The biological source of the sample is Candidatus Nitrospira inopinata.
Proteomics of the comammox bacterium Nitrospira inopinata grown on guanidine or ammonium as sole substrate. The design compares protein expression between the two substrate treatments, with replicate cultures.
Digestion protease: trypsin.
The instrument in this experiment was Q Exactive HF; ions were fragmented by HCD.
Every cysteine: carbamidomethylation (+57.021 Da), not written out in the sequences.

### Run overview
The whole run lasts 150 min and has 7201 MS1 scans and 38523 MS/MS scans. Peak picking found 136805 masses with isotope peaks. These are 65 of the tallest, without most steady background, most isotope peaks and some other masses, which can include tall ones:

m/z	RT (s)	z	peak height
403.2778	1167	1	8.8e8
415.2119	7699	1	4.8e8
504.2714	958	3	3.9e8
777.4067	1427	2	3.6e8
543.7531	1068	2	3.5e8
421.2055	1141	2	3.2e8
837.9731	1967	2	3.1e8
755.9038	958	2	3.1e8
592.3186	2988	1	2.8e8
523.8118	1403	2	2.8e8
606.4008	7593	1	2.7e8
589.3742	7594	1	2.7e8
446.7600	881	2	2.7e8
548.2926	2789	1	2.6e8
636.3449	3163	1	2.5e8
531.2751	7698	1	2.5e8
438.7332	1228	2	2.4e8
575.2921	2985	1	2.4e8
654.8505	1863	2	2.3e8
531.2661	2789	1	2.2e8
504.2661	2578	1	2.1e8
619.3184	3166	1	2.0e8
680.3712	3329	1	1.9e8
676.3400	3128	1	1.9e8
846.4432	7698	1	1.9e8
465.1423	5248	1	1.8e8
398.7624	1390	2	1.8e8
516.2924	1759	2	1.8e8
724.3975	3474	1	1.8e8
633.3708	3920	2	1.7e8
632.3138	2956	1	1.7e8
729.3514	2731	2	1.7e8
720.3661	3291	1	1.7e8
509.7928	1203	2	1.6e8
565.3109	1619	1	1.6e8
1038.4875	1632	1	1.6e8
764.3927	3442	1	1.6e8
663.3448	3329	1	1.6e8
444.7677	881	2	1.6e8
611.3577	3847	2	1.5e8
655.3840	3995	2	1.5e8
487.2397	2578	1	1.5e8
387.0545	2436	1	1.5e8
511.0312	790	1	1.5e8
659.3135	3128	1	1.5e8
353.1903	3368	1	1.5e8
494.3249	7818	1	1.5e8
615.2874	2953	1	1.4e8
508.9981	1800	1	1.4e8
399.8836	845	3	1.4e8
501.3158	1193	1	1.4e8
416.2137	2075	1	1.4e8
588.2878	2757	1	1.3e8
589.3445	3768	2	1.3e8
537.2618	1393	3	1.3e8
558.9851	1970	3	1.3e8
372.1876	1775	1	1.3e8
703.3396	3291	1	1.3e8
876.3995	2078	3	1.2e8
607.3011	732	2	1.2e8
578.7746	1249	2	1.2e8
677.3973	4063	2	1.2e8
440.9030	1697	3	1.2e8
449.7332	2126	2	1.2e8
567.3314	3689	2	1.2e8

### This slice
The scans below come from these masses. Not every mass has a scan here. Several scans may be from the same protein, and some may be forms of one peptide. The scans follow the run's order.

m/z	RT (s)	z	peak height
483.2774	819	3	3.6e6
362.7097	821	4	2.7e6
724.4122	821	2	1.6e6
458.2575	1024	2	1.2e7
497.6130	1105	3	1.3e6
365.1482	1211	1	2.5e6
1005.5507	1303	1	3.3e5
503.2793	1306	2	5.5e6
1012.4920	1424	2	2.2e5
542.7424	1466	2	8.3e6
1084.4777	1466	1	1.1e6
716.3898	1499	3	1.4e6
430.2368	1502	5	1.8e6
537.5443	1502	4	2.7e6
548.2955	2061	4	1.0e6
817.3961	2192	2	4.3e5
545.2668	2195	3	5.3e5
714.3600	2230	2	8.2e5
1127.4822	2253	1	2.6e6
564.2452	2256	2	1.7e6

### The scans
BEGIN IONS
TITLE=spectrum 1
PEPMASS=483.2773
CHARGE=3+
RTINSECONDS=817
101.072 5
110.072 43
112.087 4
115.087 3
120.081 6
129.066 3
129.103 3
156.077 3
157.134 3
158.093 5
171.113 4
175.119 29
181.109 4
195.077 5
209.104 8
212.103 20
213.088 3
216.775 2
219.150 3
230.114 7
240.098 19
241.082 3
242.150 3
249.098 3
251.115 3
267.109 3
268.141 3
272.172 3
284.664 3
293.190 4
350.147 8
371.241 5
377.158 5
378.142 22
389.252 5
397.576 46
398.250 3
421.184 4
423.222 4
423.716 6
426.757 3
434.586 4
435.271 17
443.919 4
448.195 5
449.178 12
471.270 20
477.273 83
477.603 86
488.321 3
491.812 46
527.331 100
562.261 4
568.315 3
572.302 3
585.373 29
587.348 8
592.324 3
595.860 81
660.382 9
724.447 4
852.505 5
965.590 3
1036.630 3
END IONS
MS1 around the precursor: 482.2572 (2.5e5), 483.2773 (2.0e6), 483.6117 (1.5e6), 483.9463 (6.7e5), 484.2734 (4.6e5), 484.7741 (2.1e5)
Best match: QEHAIQRPVTLR
Assignment confidence: 99%
From: Molybdopterin molybdenumtransferase (moeA, A0A0S4KUD7, Candidatus Nitrospira)
Peak assignments: 101.072 -> a1; 110.072 -> immonium H; 112.087 -> immonium R-NH3; 158.093 -> y1-NH3; 175.119 -> y1; 181.109 -> internal-HA-CO; 209.104 -> internal-HA; 230.114 -> a2; 240.098 -> b2-H2O; 241.082 -> b2-NH3; 242.150 -> internal-IQ; 249.098 -> internal-EH-H2O; 267.109 -> internal-EH; 293.190 -> y5(2+); 371.241 -> y6(2+); 377.158 -> b3-H2O; 378.142 -> b3-NH3; 389.252 -> y3; 397.576 -> y10(3+); 398.250 -> internal-IQR; 423.222 -> b7-H2O(2+); 423.716 -> b7-NH3(2+); 426.757 -> y7-NH3(2+); 435.271 -> y7(2+); 448.195 -> b4-H2O; 449.178 -> b4-NH3; 477.273 -> parent-H2O(3+); 477.603 -> parent-NH3(3+); 488.321 -> y4; 491.812 -> y8(2+); 527.331 -> y9(2+); 562.261 -> b5-NH3; 572.302 -> b10-NH3(2+); 585.373 -> y5; 587.348 -> y10-NH3(2+); 595.860 -> y10(2+); 660.382 -> y11(2+); 724.447 -> y6-NH3; 852.505 -> y7-NH3; 965.590 -> y8-NH3; 1036.630 -> y9-NH3

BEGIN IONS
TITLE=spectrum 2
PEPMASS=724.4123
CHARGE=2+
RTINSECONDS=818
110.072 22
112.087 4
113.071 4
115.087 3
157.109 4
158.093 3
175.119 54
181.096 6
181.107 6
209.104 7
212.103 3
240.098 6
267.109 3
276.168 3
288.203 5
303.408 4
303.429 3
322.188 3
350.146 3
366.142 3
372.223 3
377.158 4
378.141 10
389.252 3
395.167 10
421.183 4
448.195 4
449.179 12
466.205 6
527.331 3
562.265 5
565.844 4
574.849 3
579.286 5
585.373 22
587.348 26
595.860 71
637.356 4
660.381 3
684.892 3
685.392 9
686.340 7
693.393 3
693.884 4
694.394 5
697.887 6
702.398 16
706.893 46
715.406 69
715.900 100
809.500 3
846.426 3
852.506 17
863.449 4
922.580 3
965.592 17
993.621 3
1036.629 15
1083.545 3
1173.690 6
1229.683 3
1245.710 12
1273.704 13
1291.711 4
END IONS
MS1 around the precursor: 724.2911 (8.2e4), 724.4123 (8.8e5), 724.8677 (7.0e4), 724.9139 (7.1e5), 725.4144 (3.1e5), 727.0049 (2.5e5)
Same neutral mass as scan 1, in a different charge state and at about the same time. Shared peaks include that scan's y1, y3, y5, y9(2+), y10(2+) and y11(2+).
Best match: QEHAIQRPVTLR
Assignment confidence: 99%
From: Molybdopterin molybdenumtransferase (moeA, A0A0S4KUD7, Candidatus Nitrospira)
Peak assignments: 110.072 -> immonium H; 112.087 -> immonium R-NH3; 157.109 -> y1-H2O; 158.093 -> y1-NH3; 175.119 -> y1; 181.107 -> internal-HA-CO; 209.104 -> internal-HA; 240.098 -> b2-H2O; 267.109 -> internal-EH; 288.203 -> y2; 322.188 -> internal-HAI; 372.223 -> y3-NH3; 377.158 -> b3-H2O; 378.141 -> b3-NH3; 389.252 -> y3; 395.167 -> b3; 448.195 -> b4-H2O; 449.179 -> b4-NH3; 466.205 -> b4; 527.331 -> y9(2+); 562.265 -> b5-NH3; 579.286 -> b5; 585.373 -> y5; 587.348 -> y10-NH3(2+); 595.860 -> y10(2+); 637.356 -> b11(2+); 660.381 -> y11(2+); 715.406 -> parent-H2O(2+); 715.900 -> parent-NH3(2+); 846.426 -> b7-NH3; 852.506 -> y7-NH3; 863.449 -> b7; 965.592 -> y8-NH3; 1036.629 -> y9-NH3; 1173.690 -> y10-NH3; 1245.710 -> a11; 1273.704 -> b11

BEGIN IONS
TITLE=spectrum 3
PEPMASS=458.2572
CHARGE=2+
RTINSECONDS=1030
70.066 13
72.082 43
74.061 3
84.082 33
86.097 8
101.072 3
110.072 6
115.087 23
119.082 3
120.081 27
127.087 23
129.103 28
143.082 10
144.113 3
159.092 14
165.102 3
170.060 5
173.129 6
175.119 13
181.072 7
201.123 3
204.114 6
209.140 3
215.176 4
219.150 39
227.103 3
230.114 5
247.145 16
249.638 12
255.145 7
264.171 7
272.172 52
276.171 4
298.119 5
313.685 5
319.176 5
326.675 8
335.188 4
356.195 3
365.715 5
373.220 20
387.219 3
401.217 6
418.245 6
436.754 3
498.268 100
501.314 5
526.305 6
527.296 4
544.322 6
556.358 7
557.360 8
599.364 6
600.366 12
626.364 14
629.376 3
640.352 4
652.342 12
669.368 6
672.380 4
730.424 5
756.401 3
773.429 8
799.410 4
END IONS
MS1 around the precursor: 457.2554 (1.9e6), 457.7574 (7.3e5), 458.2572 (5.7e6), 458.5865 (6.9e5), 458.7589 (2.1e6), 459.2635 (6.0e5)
Best match: VFK[Carbamyl]PEPR
Assignment confidence: 45%
Other contenders: [Carbamyl]-VFKPEPR, 45%
The fragments leave the site open.
From: Molybdopterin molybdenumtransferase (moeA, A0A0S4KUD7, Candidatus Nitrospira)
Peak assignments (best match): 70.066 -> immonium P; 72.082 -> immonium V; 120.081 -> immonium F; 175.119 -> y1; 219.150 -> a2; 227.103 -> internal-PE; 247.145 -> b2; 249.638 -> y4(2+); 255.145 -> y2-NH3; 272.172 -> y2; 319.176 -> internal-FK[Carbamyl]; 326.675 -> y5-NH3(2+); 335.188 -> y5(2+); 401.217 -> y3; 418.245 -> b3; 498.268 -> y4; 652.342 -> y5-NH3; 669.368 -> y5; 799.410 -> y6-NH3

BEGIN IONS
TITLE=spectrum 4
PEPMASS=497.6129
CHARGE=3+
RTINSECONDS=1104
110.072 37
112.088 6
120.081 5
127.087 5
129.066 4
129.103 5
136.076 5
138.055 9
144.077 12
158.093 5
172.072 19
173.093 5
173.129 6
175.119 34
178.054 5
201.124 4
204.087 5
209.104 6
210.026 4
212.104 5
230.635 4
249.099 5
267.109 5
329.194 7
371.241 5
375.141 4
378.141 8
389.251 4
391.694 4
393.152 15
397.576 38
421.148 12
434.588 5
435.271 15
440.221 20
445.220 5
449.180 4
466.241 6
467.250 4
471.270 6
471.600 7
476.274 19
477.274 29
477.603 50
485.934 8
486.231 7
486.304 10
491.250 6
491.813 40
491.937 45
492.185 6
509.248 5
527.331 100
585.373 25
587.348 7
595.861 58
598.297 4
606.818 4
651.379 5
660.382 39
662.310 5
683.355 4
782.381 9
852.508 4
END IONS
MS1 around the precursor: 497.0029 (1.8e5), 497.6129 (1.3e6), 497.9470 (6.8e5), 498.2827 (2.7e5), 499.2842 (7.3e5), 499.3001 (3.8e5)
Against scan 1, this peptide measures about 43.01 Da heavier. Shared peaks include scan 1's y5, y6(2+), y7(2+), y8(2+), y9(2+), y10(2+), y10(3+) and y11(2+).
Best match: [Carbamyl]-QEHAIQRPVTLR
Assignment confidence: 65%
From: Molybdopterin molybdenumtransferase (moeA, A0A0S4KUD7, Candidatus Nitrospira), if the peptide is right
Peak assignments: 110.072 -> immonium H; 112.088 -> immonium R-NH3; 144.077 -> a1; 158.093 -> y1-NH3; 172.072 -> b1; 173.129 -> internal-VT-CO; 175.119 -> y1; 201.124 -> internal-VT; 209.104 -> internal-HA; 249.099 -> internal-EH-H2O; 267.109 -> internal-EH; 371.241 -> y6(2+); 389.251 -> y3; 397.576 -> y10(3+); 421.148 -> b3-NH3; 435.271 -> y7(2+); 445.220 -> b7-NH3(2+); 491.813 -> y8(2+); 491.937 -> parent-NH3(3+); 492.185 -> b4-NH3; 527.331 -> y9(2+); 585.373 -> y5; 587.348 -> y10-NH3(2+); 595.861 -> y10(2+); 651.379 -> y11-H2O(2+); 660.382 -> y11(2+); 852.508 -> y7-NH3

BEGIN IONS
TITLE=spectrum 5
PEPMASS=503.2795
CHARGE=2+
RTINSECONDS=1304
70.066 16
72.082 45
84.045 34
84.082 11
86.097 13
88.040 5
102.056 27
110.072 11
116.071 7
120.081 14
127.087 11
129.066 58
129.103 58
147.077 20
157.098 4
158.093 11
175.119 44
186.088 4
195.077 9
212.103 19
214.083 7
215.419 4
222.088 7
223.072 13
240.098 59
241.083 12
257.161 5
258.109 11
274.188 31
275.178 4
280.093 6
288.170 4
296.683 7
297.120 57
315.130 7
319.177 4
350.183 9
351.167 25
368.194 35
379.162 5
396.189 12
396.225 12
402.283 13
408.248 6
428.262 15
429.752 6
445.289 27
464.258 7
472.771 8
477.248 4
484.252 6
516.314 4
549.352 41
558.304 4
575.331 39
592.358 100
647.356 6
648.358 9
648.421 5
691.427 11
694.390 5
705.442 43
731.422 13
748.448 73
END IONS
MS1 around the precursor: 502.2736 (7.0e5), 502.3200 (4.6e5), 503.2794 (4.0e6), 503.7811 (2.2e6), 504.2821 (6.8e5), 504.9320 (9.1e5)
Best match: EQGVFK[Carbamyl]VR
Assignment confidence: 90%
From: Molybdopterin molybdenumtransferase (moeA, A0A0S4KUD7, Candidatus Nitrospira)
Peak assignments: 72.082 -> immonium V; 84.045 -> immonium E-H2O; 102.056 -> a1; 120.081 -> immonium F; 129.103 -> internal-GV-CO; 157.098 -> internal-GV; 158.093 -> y1-NH3; 175.119 -> y1; 186.088 -> internal-QG; 240.098 -> b2-H2O; 241.083 -> b2-NH3; 257.161 -> y2-NH3; 258.109 -> b2; 274.188 -> y2; 288.170 -> y4-NH3(2+); 296.683 -> y4(2+); 297.120 -> b3-H2O; 315.130 -> b3; 319.177 -> internal-FK[Carbamyl]; 396.189 -> b4-H2O; 428.262 -> y3-NH3; 445.289 -> y3; 575.331 -> y4-NH3; 592.358 -> y4; 691.427 -> y5; 731.422 -> y6-NH3; 748.448 -> y6

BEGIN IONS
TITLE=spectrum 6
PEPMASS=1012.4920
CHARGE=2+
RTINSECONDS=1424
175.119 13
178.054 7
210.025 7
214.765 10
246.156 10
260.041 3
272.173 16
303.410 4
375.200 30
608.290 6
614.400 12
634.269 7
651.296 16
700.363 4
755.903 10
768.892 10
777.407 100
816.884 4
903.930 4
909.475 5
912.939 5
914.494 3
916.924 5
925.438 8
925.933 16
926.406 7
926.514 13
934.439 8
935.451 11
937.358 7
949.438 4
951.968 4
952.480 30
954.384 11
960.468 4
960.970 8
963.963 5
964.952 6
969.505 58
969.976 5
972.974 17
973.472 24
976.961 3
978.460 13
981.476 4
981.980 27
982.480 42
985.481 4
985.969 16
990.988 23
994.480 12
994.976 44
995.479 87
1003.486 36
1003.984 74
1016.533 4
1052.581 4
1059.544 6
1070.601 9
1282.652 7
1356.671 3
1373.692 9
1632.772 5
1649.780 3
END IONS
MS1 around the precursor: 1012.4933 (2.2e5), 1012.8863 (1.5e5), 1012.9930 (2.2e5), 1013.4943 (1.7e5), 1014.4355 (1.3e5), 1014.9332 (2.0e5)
Best match: [Carbamyl]-AHRQDGMDRLTPLDEAR
Assignment confidence: 30%
From: Molybdopterin molybdenumtransferase (moeA, A0A0S4KUD7, Candidatus Nitrospira), if the peptide is right
Peak assignments: 175.119 -> y1; 246.156 -> y2; 375.200 -> y3; 634.269 -> b5-NH3; 651.296 -> b5; 700.363 -> y6; 816.884 -> b14-NH3(2+); 914.494 -> y8; 916.924 -> b16-NH3(2+); 925.438 -> b16(2+); 925.933 -> b16(2+)+i; 937.358 -> b8-NH3; 954.384 -> b8; 1003.486 -> parent-H2O(2+); 1003.984 -> parent-NH3(2+); 1052.581 -> y9-H2O; 1070.601 -> y9; 1356.671 -> y12-NH3; 1373.692 -> y12; 1632.772 -> b14-NH3; 1649.780 -> b14

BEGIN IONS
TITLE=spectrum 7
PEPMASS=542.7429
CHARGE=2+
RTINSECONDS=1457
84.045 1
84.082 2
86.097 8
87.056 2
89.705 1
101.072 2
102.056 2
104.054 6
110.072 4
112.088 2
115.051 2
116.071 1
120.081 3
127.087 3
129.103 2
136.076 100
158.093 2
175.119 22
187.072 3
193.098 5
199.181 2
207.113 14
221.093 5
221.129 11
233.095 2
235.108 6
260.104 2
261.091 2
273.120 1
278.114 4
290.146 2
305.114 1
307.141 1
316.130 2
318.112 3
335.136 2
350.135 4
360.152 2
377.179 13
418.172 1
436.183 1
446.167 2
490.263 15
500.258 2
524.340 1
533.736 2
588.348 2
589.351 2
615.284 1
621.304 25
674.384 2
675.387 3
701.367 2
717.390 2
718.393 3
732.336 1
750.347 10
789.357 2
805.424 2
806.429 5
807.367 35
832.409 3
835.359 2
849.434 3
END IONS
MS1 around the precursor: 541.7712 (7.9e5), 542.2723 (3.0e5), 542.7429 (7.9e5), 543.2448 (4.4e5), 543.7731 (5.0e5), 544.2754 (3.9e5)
Best match: GGYGEMLSDR
Assignment confidence: 99%
From: Outer membrane protein beta-barrel domain-containing protein (NITINOP_0731, A0A0S4KRA7, Candidatus Nitrospira)
Peak assignments: 84.045 -> immonium E-H2O; 86.097 -> immonium L/I; 87.056 -> a2; 102.056 -> immonium E; 104.054 -> immonium M; 112.088 -> immonium R-NH3; 115.051 -> b2; 136.076 -> immonium Y; 158.093 -> y1-NH3; 175.119 -> y1; 187.072 -> internal-GE; 193.098 -> internal-GY-CO; 221.093 -> internal-GY; 233.095 -> internal-EM-CO; 260.104 -> b3-H2O; 261.091 -> internal-EM; 273.120 -> y2-NH3; 278.114 -> b3; 290.146 -> y2; 307.141 -> a4; 318.112 -> internal-GEM; 335.136 -> b4; 350.135 -> internal-YGE; 360.152 -> y3-NH3; 377.179 -> y3; 446.167 -> b5-H2O; 490.263 -> y4; 533.736 -> parent-H2O(2+); 621.304 -> y5; 732.336 -> y6-H2O; 750.347 -> y6; 789.357 -> y7-H2O; 807.367 -> y7

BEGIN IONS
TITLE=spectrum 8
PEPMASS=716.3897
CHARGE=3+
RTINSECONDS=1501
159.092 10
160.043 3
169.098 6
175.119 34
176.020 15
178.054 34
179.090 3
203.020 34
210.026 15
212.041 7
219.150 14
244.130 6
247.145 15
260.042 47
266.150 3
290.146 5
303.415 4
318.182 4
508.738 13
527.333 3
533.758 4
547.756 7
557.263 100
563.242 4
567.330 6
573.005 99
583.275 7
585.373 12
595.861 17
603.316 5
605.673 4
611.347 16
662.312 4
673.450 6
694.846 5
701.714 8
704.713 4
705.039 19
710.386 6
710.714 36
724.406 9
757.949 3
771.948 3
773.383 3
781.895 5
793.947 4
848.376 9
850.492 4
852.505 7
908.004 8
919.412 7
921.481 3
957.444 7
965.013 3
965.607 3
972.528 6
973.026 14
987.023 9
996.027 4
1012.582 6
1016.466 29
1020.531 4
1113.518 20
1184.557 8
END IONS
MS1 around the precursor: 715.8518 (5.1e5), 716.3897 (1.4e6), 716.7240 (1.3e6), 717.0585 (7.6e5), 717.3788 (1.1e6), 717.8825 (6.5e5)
Relative to scan 1, the neutral mass is about 699.34 Da heavier. Recurring here: that scan's y1, y5, y9(2+) and y10(2+).
Best match: WEDIRQEHAIQRPVTLR
Assignment confidence: 90%
From: Molybdopterin molybdenumtransferase (moeA, A0A0S4KUD7, Candidatus Nitrospira)
Peak assignments: 159.092 -> immonium W; 175.119 -> y1; 527.333 -> y9(2+); 547.756 -> b8(2+); 573.005 -> y14(3+); 583.275 -> b9(2+); 585.373 -> y5; 595.861 -> y10(2+); 611.347 -> y15(3+); 694.846 -> b11-H2O(2+); 710.386 -> parent-H2O(3+); 710.714 -> parent-NH3(3+); 724.406 -> y12(2+); 773.383 -> b12-NH3(2+); 781.895 -> b12(2+); 793.947 -> y13-NH3(2+); 850.492 -> y14-NH3(2+); 852.505 -> y7-NH3; 908.004 -> y15-NH3(2+); 921.481 -> b15-H2O(2+); 957.444 -> b7; 972.528 -> y16-NH3(2+); 987.023 -> b16(2+)
Apparently also in the isolation window: FVAPPAGEVGSEDR/2 at m/z 715.85, with 247.145 -> b2; 290.146 -> y2; 318.182 -> b3; 563.242 -> y5; 662.312 -> y6; 848.376 -> y8; 919.412 -> y9; 1016.466 -> y10; 1113.518 -> y11; 1184.557 -> y12

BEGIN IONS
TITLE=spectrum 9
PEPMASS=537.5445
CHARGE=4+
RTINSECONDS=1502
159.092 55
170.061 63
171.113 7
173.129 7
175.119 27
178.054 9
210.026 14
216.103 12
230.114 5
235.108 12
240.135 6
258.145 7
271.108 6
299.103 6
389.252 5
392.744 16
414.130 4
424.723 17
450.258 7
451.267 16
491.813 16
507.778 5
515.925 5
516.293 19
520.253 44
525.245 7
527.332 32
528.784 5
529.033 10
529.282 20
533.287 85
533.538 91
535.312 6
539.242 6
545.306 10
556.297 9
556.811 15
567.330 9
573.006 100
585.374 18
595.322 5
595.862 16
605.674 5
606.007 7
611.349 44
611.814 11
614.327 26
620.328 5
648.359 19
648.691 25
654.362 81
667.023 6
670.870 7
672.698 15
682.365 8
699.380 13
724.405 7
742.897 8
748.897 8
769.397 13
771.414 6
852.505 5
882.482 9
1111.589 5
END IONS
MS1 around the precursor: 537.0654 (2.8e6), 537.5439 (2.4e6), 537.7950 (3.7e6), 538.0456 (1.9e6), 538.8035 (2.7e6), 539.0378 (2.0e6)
The same neutral mass as scan 8, in a different charge state and at about the same time. Shared peaks include scan 8's y1, y5, y9(2+), y10(2+), y12(2+), y14(3+) and y15(3+).
Best match: WEDIRQEHAIQRPVTLR
Assignment confidence: 99%
From: Molybdopterin molybdenumtransferase (moeA, A0A0S4KUD7, Candidatus Nitrospira)
Peak assignments: 159.092 -> immonium W; 175.119 -> y1; 389.252 -> y3; 491.813 -> y8(2+); 527.332 -> y9(2+); 533.287 -> parent-NH3(4+); 533.538 -> parent-NH3(4+)+i; 535.312 -> y13(3+); 539.242 -> b8-NH3(2+); 573.006 -> y14(3+); 585.374 -> y5; 595.862 -> y10(2+); 611.349 -> y15(3+); 654.362 -> y16(3+); 724.405 -> y12(2+); 852.505 -> y7-NH3

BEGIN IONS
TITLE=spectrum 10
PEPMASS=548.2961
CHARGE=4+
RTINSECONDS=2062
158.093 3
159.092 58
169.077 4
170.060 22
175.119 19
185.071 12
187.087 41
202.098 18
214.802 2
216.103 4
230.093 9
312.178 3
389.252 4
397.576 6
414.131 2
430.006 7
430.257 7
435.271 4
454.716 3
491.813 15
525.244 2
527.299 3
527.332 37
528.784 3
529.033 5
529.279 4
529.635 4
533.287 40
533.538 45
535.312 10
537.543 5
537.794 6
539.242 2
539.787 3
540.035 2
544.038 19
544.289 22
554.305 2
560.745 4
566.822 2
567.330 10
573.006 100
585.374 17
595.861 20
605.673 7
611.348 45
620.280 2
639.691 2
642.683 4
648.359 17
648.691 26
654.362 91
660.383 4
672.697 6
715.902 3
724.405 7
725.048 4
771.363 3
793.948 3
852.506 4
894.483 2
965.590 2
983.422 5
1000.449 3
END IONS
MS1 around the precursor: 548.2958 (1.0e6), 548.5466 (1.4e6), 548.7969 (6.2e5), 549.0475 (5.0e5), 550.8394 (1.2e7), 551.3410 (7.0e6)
Against scan 9, the neutral mass is about 43.01 Da heavier. Shared peaks include that scan's y8(2+), y9(2+), y10(2+), y12(2+), y13(3+), y14(3+), y15(3+) and y16(3+).
Best match: [Carbamyl]-WEDIRQEHAIQRPVTLR
Assignment confidence: 50%
From: Molybdopterin molybdenumtransferase (moeA, A0A0S4KUD7, Candidatus Nitrospira), if the peptide is right
Peak assignments: 158.093 -> y1-NH3; 159.092 -> immonium W; 175.119 -> y1; 202.098 -> a1; 230.093 -> b1; 389.252 -> y3; 397.576 -> y10(3+); 430.006 -> y14(4+); 430.257 -> y14(4+)+i; 435.271 -> y7(2+); 491.813 -> y8(2+); 527.299 -> internal-IRQE; 527.332 -> y9(2+); 535.312 -> y13(3+); 544.038 -> parent-NH3(4+); 544.289 -> parent-NH3(4+)+i; 560.745 -> b8-NH3(2+); 573.006 -> y14(3+); 585.374 -> y5; 595.861 -> y10(2+); 611.348 -> y15(3+); 654.362 -> y16(3+); 660.383 -> y11(2+); 715.902 -> y12-NH3(2+); 724.405 -> y12(2+); 793.948 -> y13-NH3(2+); 852.506 -> y7-NH3; 965.590 -> y8-NH3; 983.422 -> b7-NH3; 1000.449 -> b7

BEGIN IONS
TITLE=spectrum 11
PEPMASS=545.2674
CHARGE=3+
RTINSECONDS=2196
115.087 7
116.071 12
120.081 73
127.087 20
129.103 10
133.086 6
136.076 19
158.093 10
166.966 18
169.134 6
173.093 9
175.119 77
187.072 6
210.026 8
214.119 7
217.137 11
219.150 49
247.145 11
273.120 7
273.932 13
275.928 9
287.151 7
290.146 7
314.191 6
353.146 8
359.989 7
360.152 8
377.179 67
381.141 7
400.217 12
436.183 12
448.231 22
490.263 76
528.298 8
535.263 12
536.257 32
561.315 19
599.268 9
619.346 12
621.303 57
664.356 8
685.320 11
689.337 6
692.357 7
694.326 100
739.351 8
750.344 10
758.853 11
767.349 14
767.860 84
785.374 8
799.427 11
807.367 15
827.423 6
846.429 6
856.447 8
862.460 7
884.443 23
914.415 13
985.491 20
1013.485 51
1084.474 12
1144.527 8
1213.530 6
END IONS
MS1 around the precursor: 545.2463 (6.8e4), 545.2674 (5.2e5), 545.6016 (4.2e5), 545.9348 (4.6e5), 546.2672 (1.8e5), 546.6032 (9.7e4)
Against scan 7, this peptide measures about 549.31 Da heavier. Recurring here: scan 7's y1, y2, y3, y4, y5, y6 and y7. Shifted by that mass: that scan's b2 to 664.356 (b6 here), b3 to 827.423 (b7 here), b4 to 884.443 (b8 here).
Best match: VFFRGGYGEMLSDR
Assignment confidence: 99%
From: Outer membrane protein beta-barrel domain-containing protein (NITINOP_0731, A0A0S4KRA7, Candidatus Nitrospira)
Peak assignments: 120.081 -> immonium F; 136.076 -> immonium Y; 158.093 -> y1-NH3; 175.119 -> y1; 187.072 -> internal-GE; 219.150 -> a2; 247.145 -> b2; 273.120 -> y2-NH3; 290.146 -> y2; 360.152 -> y3-NH3; 377.179 -> y3; 490.263 -> y4; 621.303 -> y5; 664.356 -> b6; 685.320 -> y12-H2O(2+); 694.326 -> y12(2+); 750.344 -> y6; 758.853 -> y13-H2O(2+); 767.860 -> y13(2+); 799.427 -> a7; 807.367 -> y7; 827.423 -> b7; 856.447 -> a8; 884.443 -> b8; 985.491 -> a9; 1013.485 -> b9; 1084.474 -> y10; 1144.527 -> b10

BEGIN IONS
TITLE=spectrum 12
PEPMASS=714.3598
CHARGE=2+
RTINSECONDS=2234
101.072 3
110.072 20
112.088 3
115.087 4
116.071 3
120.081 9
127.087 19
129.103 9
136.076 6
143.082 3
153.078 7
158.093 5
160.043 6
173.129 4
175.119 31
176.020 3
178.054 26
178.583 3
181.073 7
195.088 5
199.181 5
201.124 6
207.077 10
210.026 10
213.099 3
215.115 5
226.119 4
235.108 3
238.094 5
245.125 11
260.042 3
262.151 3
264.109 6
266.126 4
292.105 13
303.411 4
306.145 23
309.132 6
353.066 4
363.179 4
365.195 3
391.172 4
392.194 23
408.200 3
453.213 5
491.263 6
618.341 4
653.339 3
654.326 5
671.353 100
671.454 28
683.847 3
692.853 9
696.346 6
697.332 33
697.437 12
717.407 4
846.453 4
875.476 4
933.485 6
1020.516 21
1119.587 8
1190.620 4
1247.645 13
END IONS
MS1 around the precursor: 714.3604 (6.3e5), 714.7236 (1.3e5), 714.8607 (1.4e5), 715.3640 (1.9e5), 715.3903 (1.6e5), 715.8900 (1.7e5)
Best match: [Carbamyl]-HGAVSSEVAAVMAR
Assignment confidence: 90%
From: CinA-like protein (cinA, A0A0S4KW91, Candidatus Nitrospira)
Peak assignments: 110.072 -> immonium H; 112.088 -> immonium R-NH3; 153.078 -> a1; 158.093 -> y1-NH3; 175.119 -> y1; 181.073 -> b1; 238.094 -> b2; 309.132 -> b3; 408.200 -> b4; 618.341 -> y6; 717.407 -> y7; 846.453 -> y8; 933.485 -> y9; 1020.516 -> y10; 1119.587 -> y11; 1190.620 -> y12; 1247.645 -> y13

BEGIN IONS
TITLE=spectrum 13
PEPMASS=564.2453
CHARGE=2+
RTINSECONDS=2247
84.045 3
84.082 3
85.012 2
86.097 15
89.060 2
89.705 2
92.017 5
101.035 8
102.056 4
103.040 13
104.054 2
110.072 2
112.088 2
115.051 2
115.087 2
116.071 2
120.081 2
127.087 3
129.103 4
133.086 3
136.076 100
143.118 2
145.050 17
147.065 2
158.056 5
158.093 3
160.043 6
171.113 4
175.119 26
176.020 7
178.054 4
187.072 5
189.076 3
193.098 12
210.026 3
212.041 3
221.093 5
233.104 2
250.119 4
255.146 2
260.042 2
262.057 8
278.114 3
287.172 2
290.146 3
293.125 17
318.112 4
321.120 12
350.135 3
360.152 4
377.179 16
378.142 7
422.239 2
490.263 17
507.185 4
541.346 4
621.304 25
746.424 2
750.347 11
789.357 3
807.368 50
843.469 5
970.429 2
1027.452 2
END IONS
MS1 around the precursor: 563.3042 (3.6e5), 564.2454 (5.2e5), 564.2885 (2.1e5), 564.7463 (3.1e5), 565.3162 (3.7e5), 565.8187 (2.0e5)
Relative to scan 7, this peptide measures about 43.00 Da heavier. The peaks in common include scan 7's y1, y2, y3, y4, y5, y6 and y7. Shifted by that mass: that scan's b2 to 158.056, b3 to 321.120, b4 to 378.142.
Best match: [Carbamyl]-GGYGEMLSDR
Assignment confidence: 90%
From: Outer membrane protein beta-barrel domain-containing protein (NITINOP_0731, A0A0S4KRA7, Candidatus Nitrospira)
Peak assignments: 84.045 -> immonium E-H2O; 86.097 -> immonium L/I; 101.035 -> b1; 102.056 -> immonium E; 104.054 -> immonium M; 112.088 -> immonium R-NH3; 136.076 -> immonium Y; 158.056 -> b2; 158.093 -> y1-NH3; 175.119 -> y1; 187.072 -> internal-GE; 193.098 -> internal-GY-CO; 221.093 -> internal-GY; 278.114 -> internal-GYG; 290.146 -> y2; 293.125 -> a3; 318.112 -> internal-GEM; 321.120 -> b3; 350.135 -> internal-YGE; 360.152 -> y3-NH3; 377.179 -> y3; 378.142 -> b4; 490.263 -> y4; 507.185 -> b5; 621.304 -> y5; 750.347 -> y6; 789.357 -> y7-H2O; 807.368 -> y7; 970.429 -> y8; 1027.452 -> y9

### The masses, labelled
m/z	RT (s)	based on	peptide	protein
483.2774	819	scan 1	QEHAIQRPVTLR	moeA
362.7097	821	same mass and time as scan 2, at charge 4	QEHAIQRPVTLR	moeA
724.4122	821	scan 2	QEHAIQRPVTLR	moeA
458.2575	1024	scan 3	VFK[Carbamyl]PEPR (site uncertain)	moeA
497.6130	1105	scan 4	[Carbamyl]-QEHAIQRPVTLR (uncertain)	moeA, if the peptide is right
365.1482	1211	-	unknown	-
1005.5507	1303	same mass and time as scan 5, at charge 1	EQGVFK[Carbamyl]VR	moeA
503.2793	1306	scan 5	EQGVFK[Carbamyl]VR	moeA
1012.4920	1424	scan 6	[Carbamyl]-AHRQDGMDRLTPLDEAR (only a guess)	moeA, if the peptide is right
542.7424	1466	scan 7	GGYGEMLSDR	Outer membrane protein beta-barrel domain-containing protein (A0A0S4KRA7)
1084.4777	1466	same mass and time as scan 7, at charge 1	GGYGEMLSDR	Outer membrane protein beta-barrel domain-containing protein (A0A0S4KRA7)
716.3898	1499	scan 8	WEDIRQEHAIQRPVTLR	moeA
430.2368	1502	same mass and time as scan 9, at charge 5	WEDIRQEHAIQRPVTLR	moeA
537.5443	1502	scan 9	WEDIRQEHAIQRPVTLR	moeA
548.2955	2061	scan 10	[Carbamyl]-WEDIRQEHAIQRPVTLR (uncertain)	moeA, if the peptide is right
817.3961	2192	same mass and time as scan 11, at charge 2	VFFRGGYGEMLSDR	Outer membrane protein beta-barrel domain-containing protein (A0A0S4KRA7)
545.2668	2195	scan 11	VFFRGGYGEMLSDR	Outer membrane protein beta-barrel domain-containing protein (A0A0S4KRA7)
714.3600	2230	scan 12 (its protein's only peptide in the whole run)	[Carbamyl]-HGAVSSEVAAVMAR	cinA (rests on one peptide)
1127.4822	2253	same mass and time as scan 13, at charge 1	[Carbamyl]-GGYGEMLSDR	Outer membrane protein beta-barrel domain-containing protein (A0A0S4KRA7)
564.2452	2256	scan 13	[Carbamyl]-GGYGEMLSDR	Outer membrane protein beta-barrel domain-containing protein (A0A0S4KRA7)

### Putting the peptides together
- Scans 1, 2, 3, 5, 8 and 9: 4 peptides of Molybdopterin molybdenumtransferase (moeA, A0A0S4KUD7, Candidatus Nitrospira). These scans cover residues 68-84, 135-141 and 364-371 of its 434 residues. Scans 4, 6 and 10 may belong here too.
- Scans 7, 11 and 13: 2 peptides of Outer membrane protein beta-barrel domain-containing protein (NITINOP_0731, A0A0S4KRA7, Candidatus Nitrospira). These scans cover residues 53-66 of its 236 residues.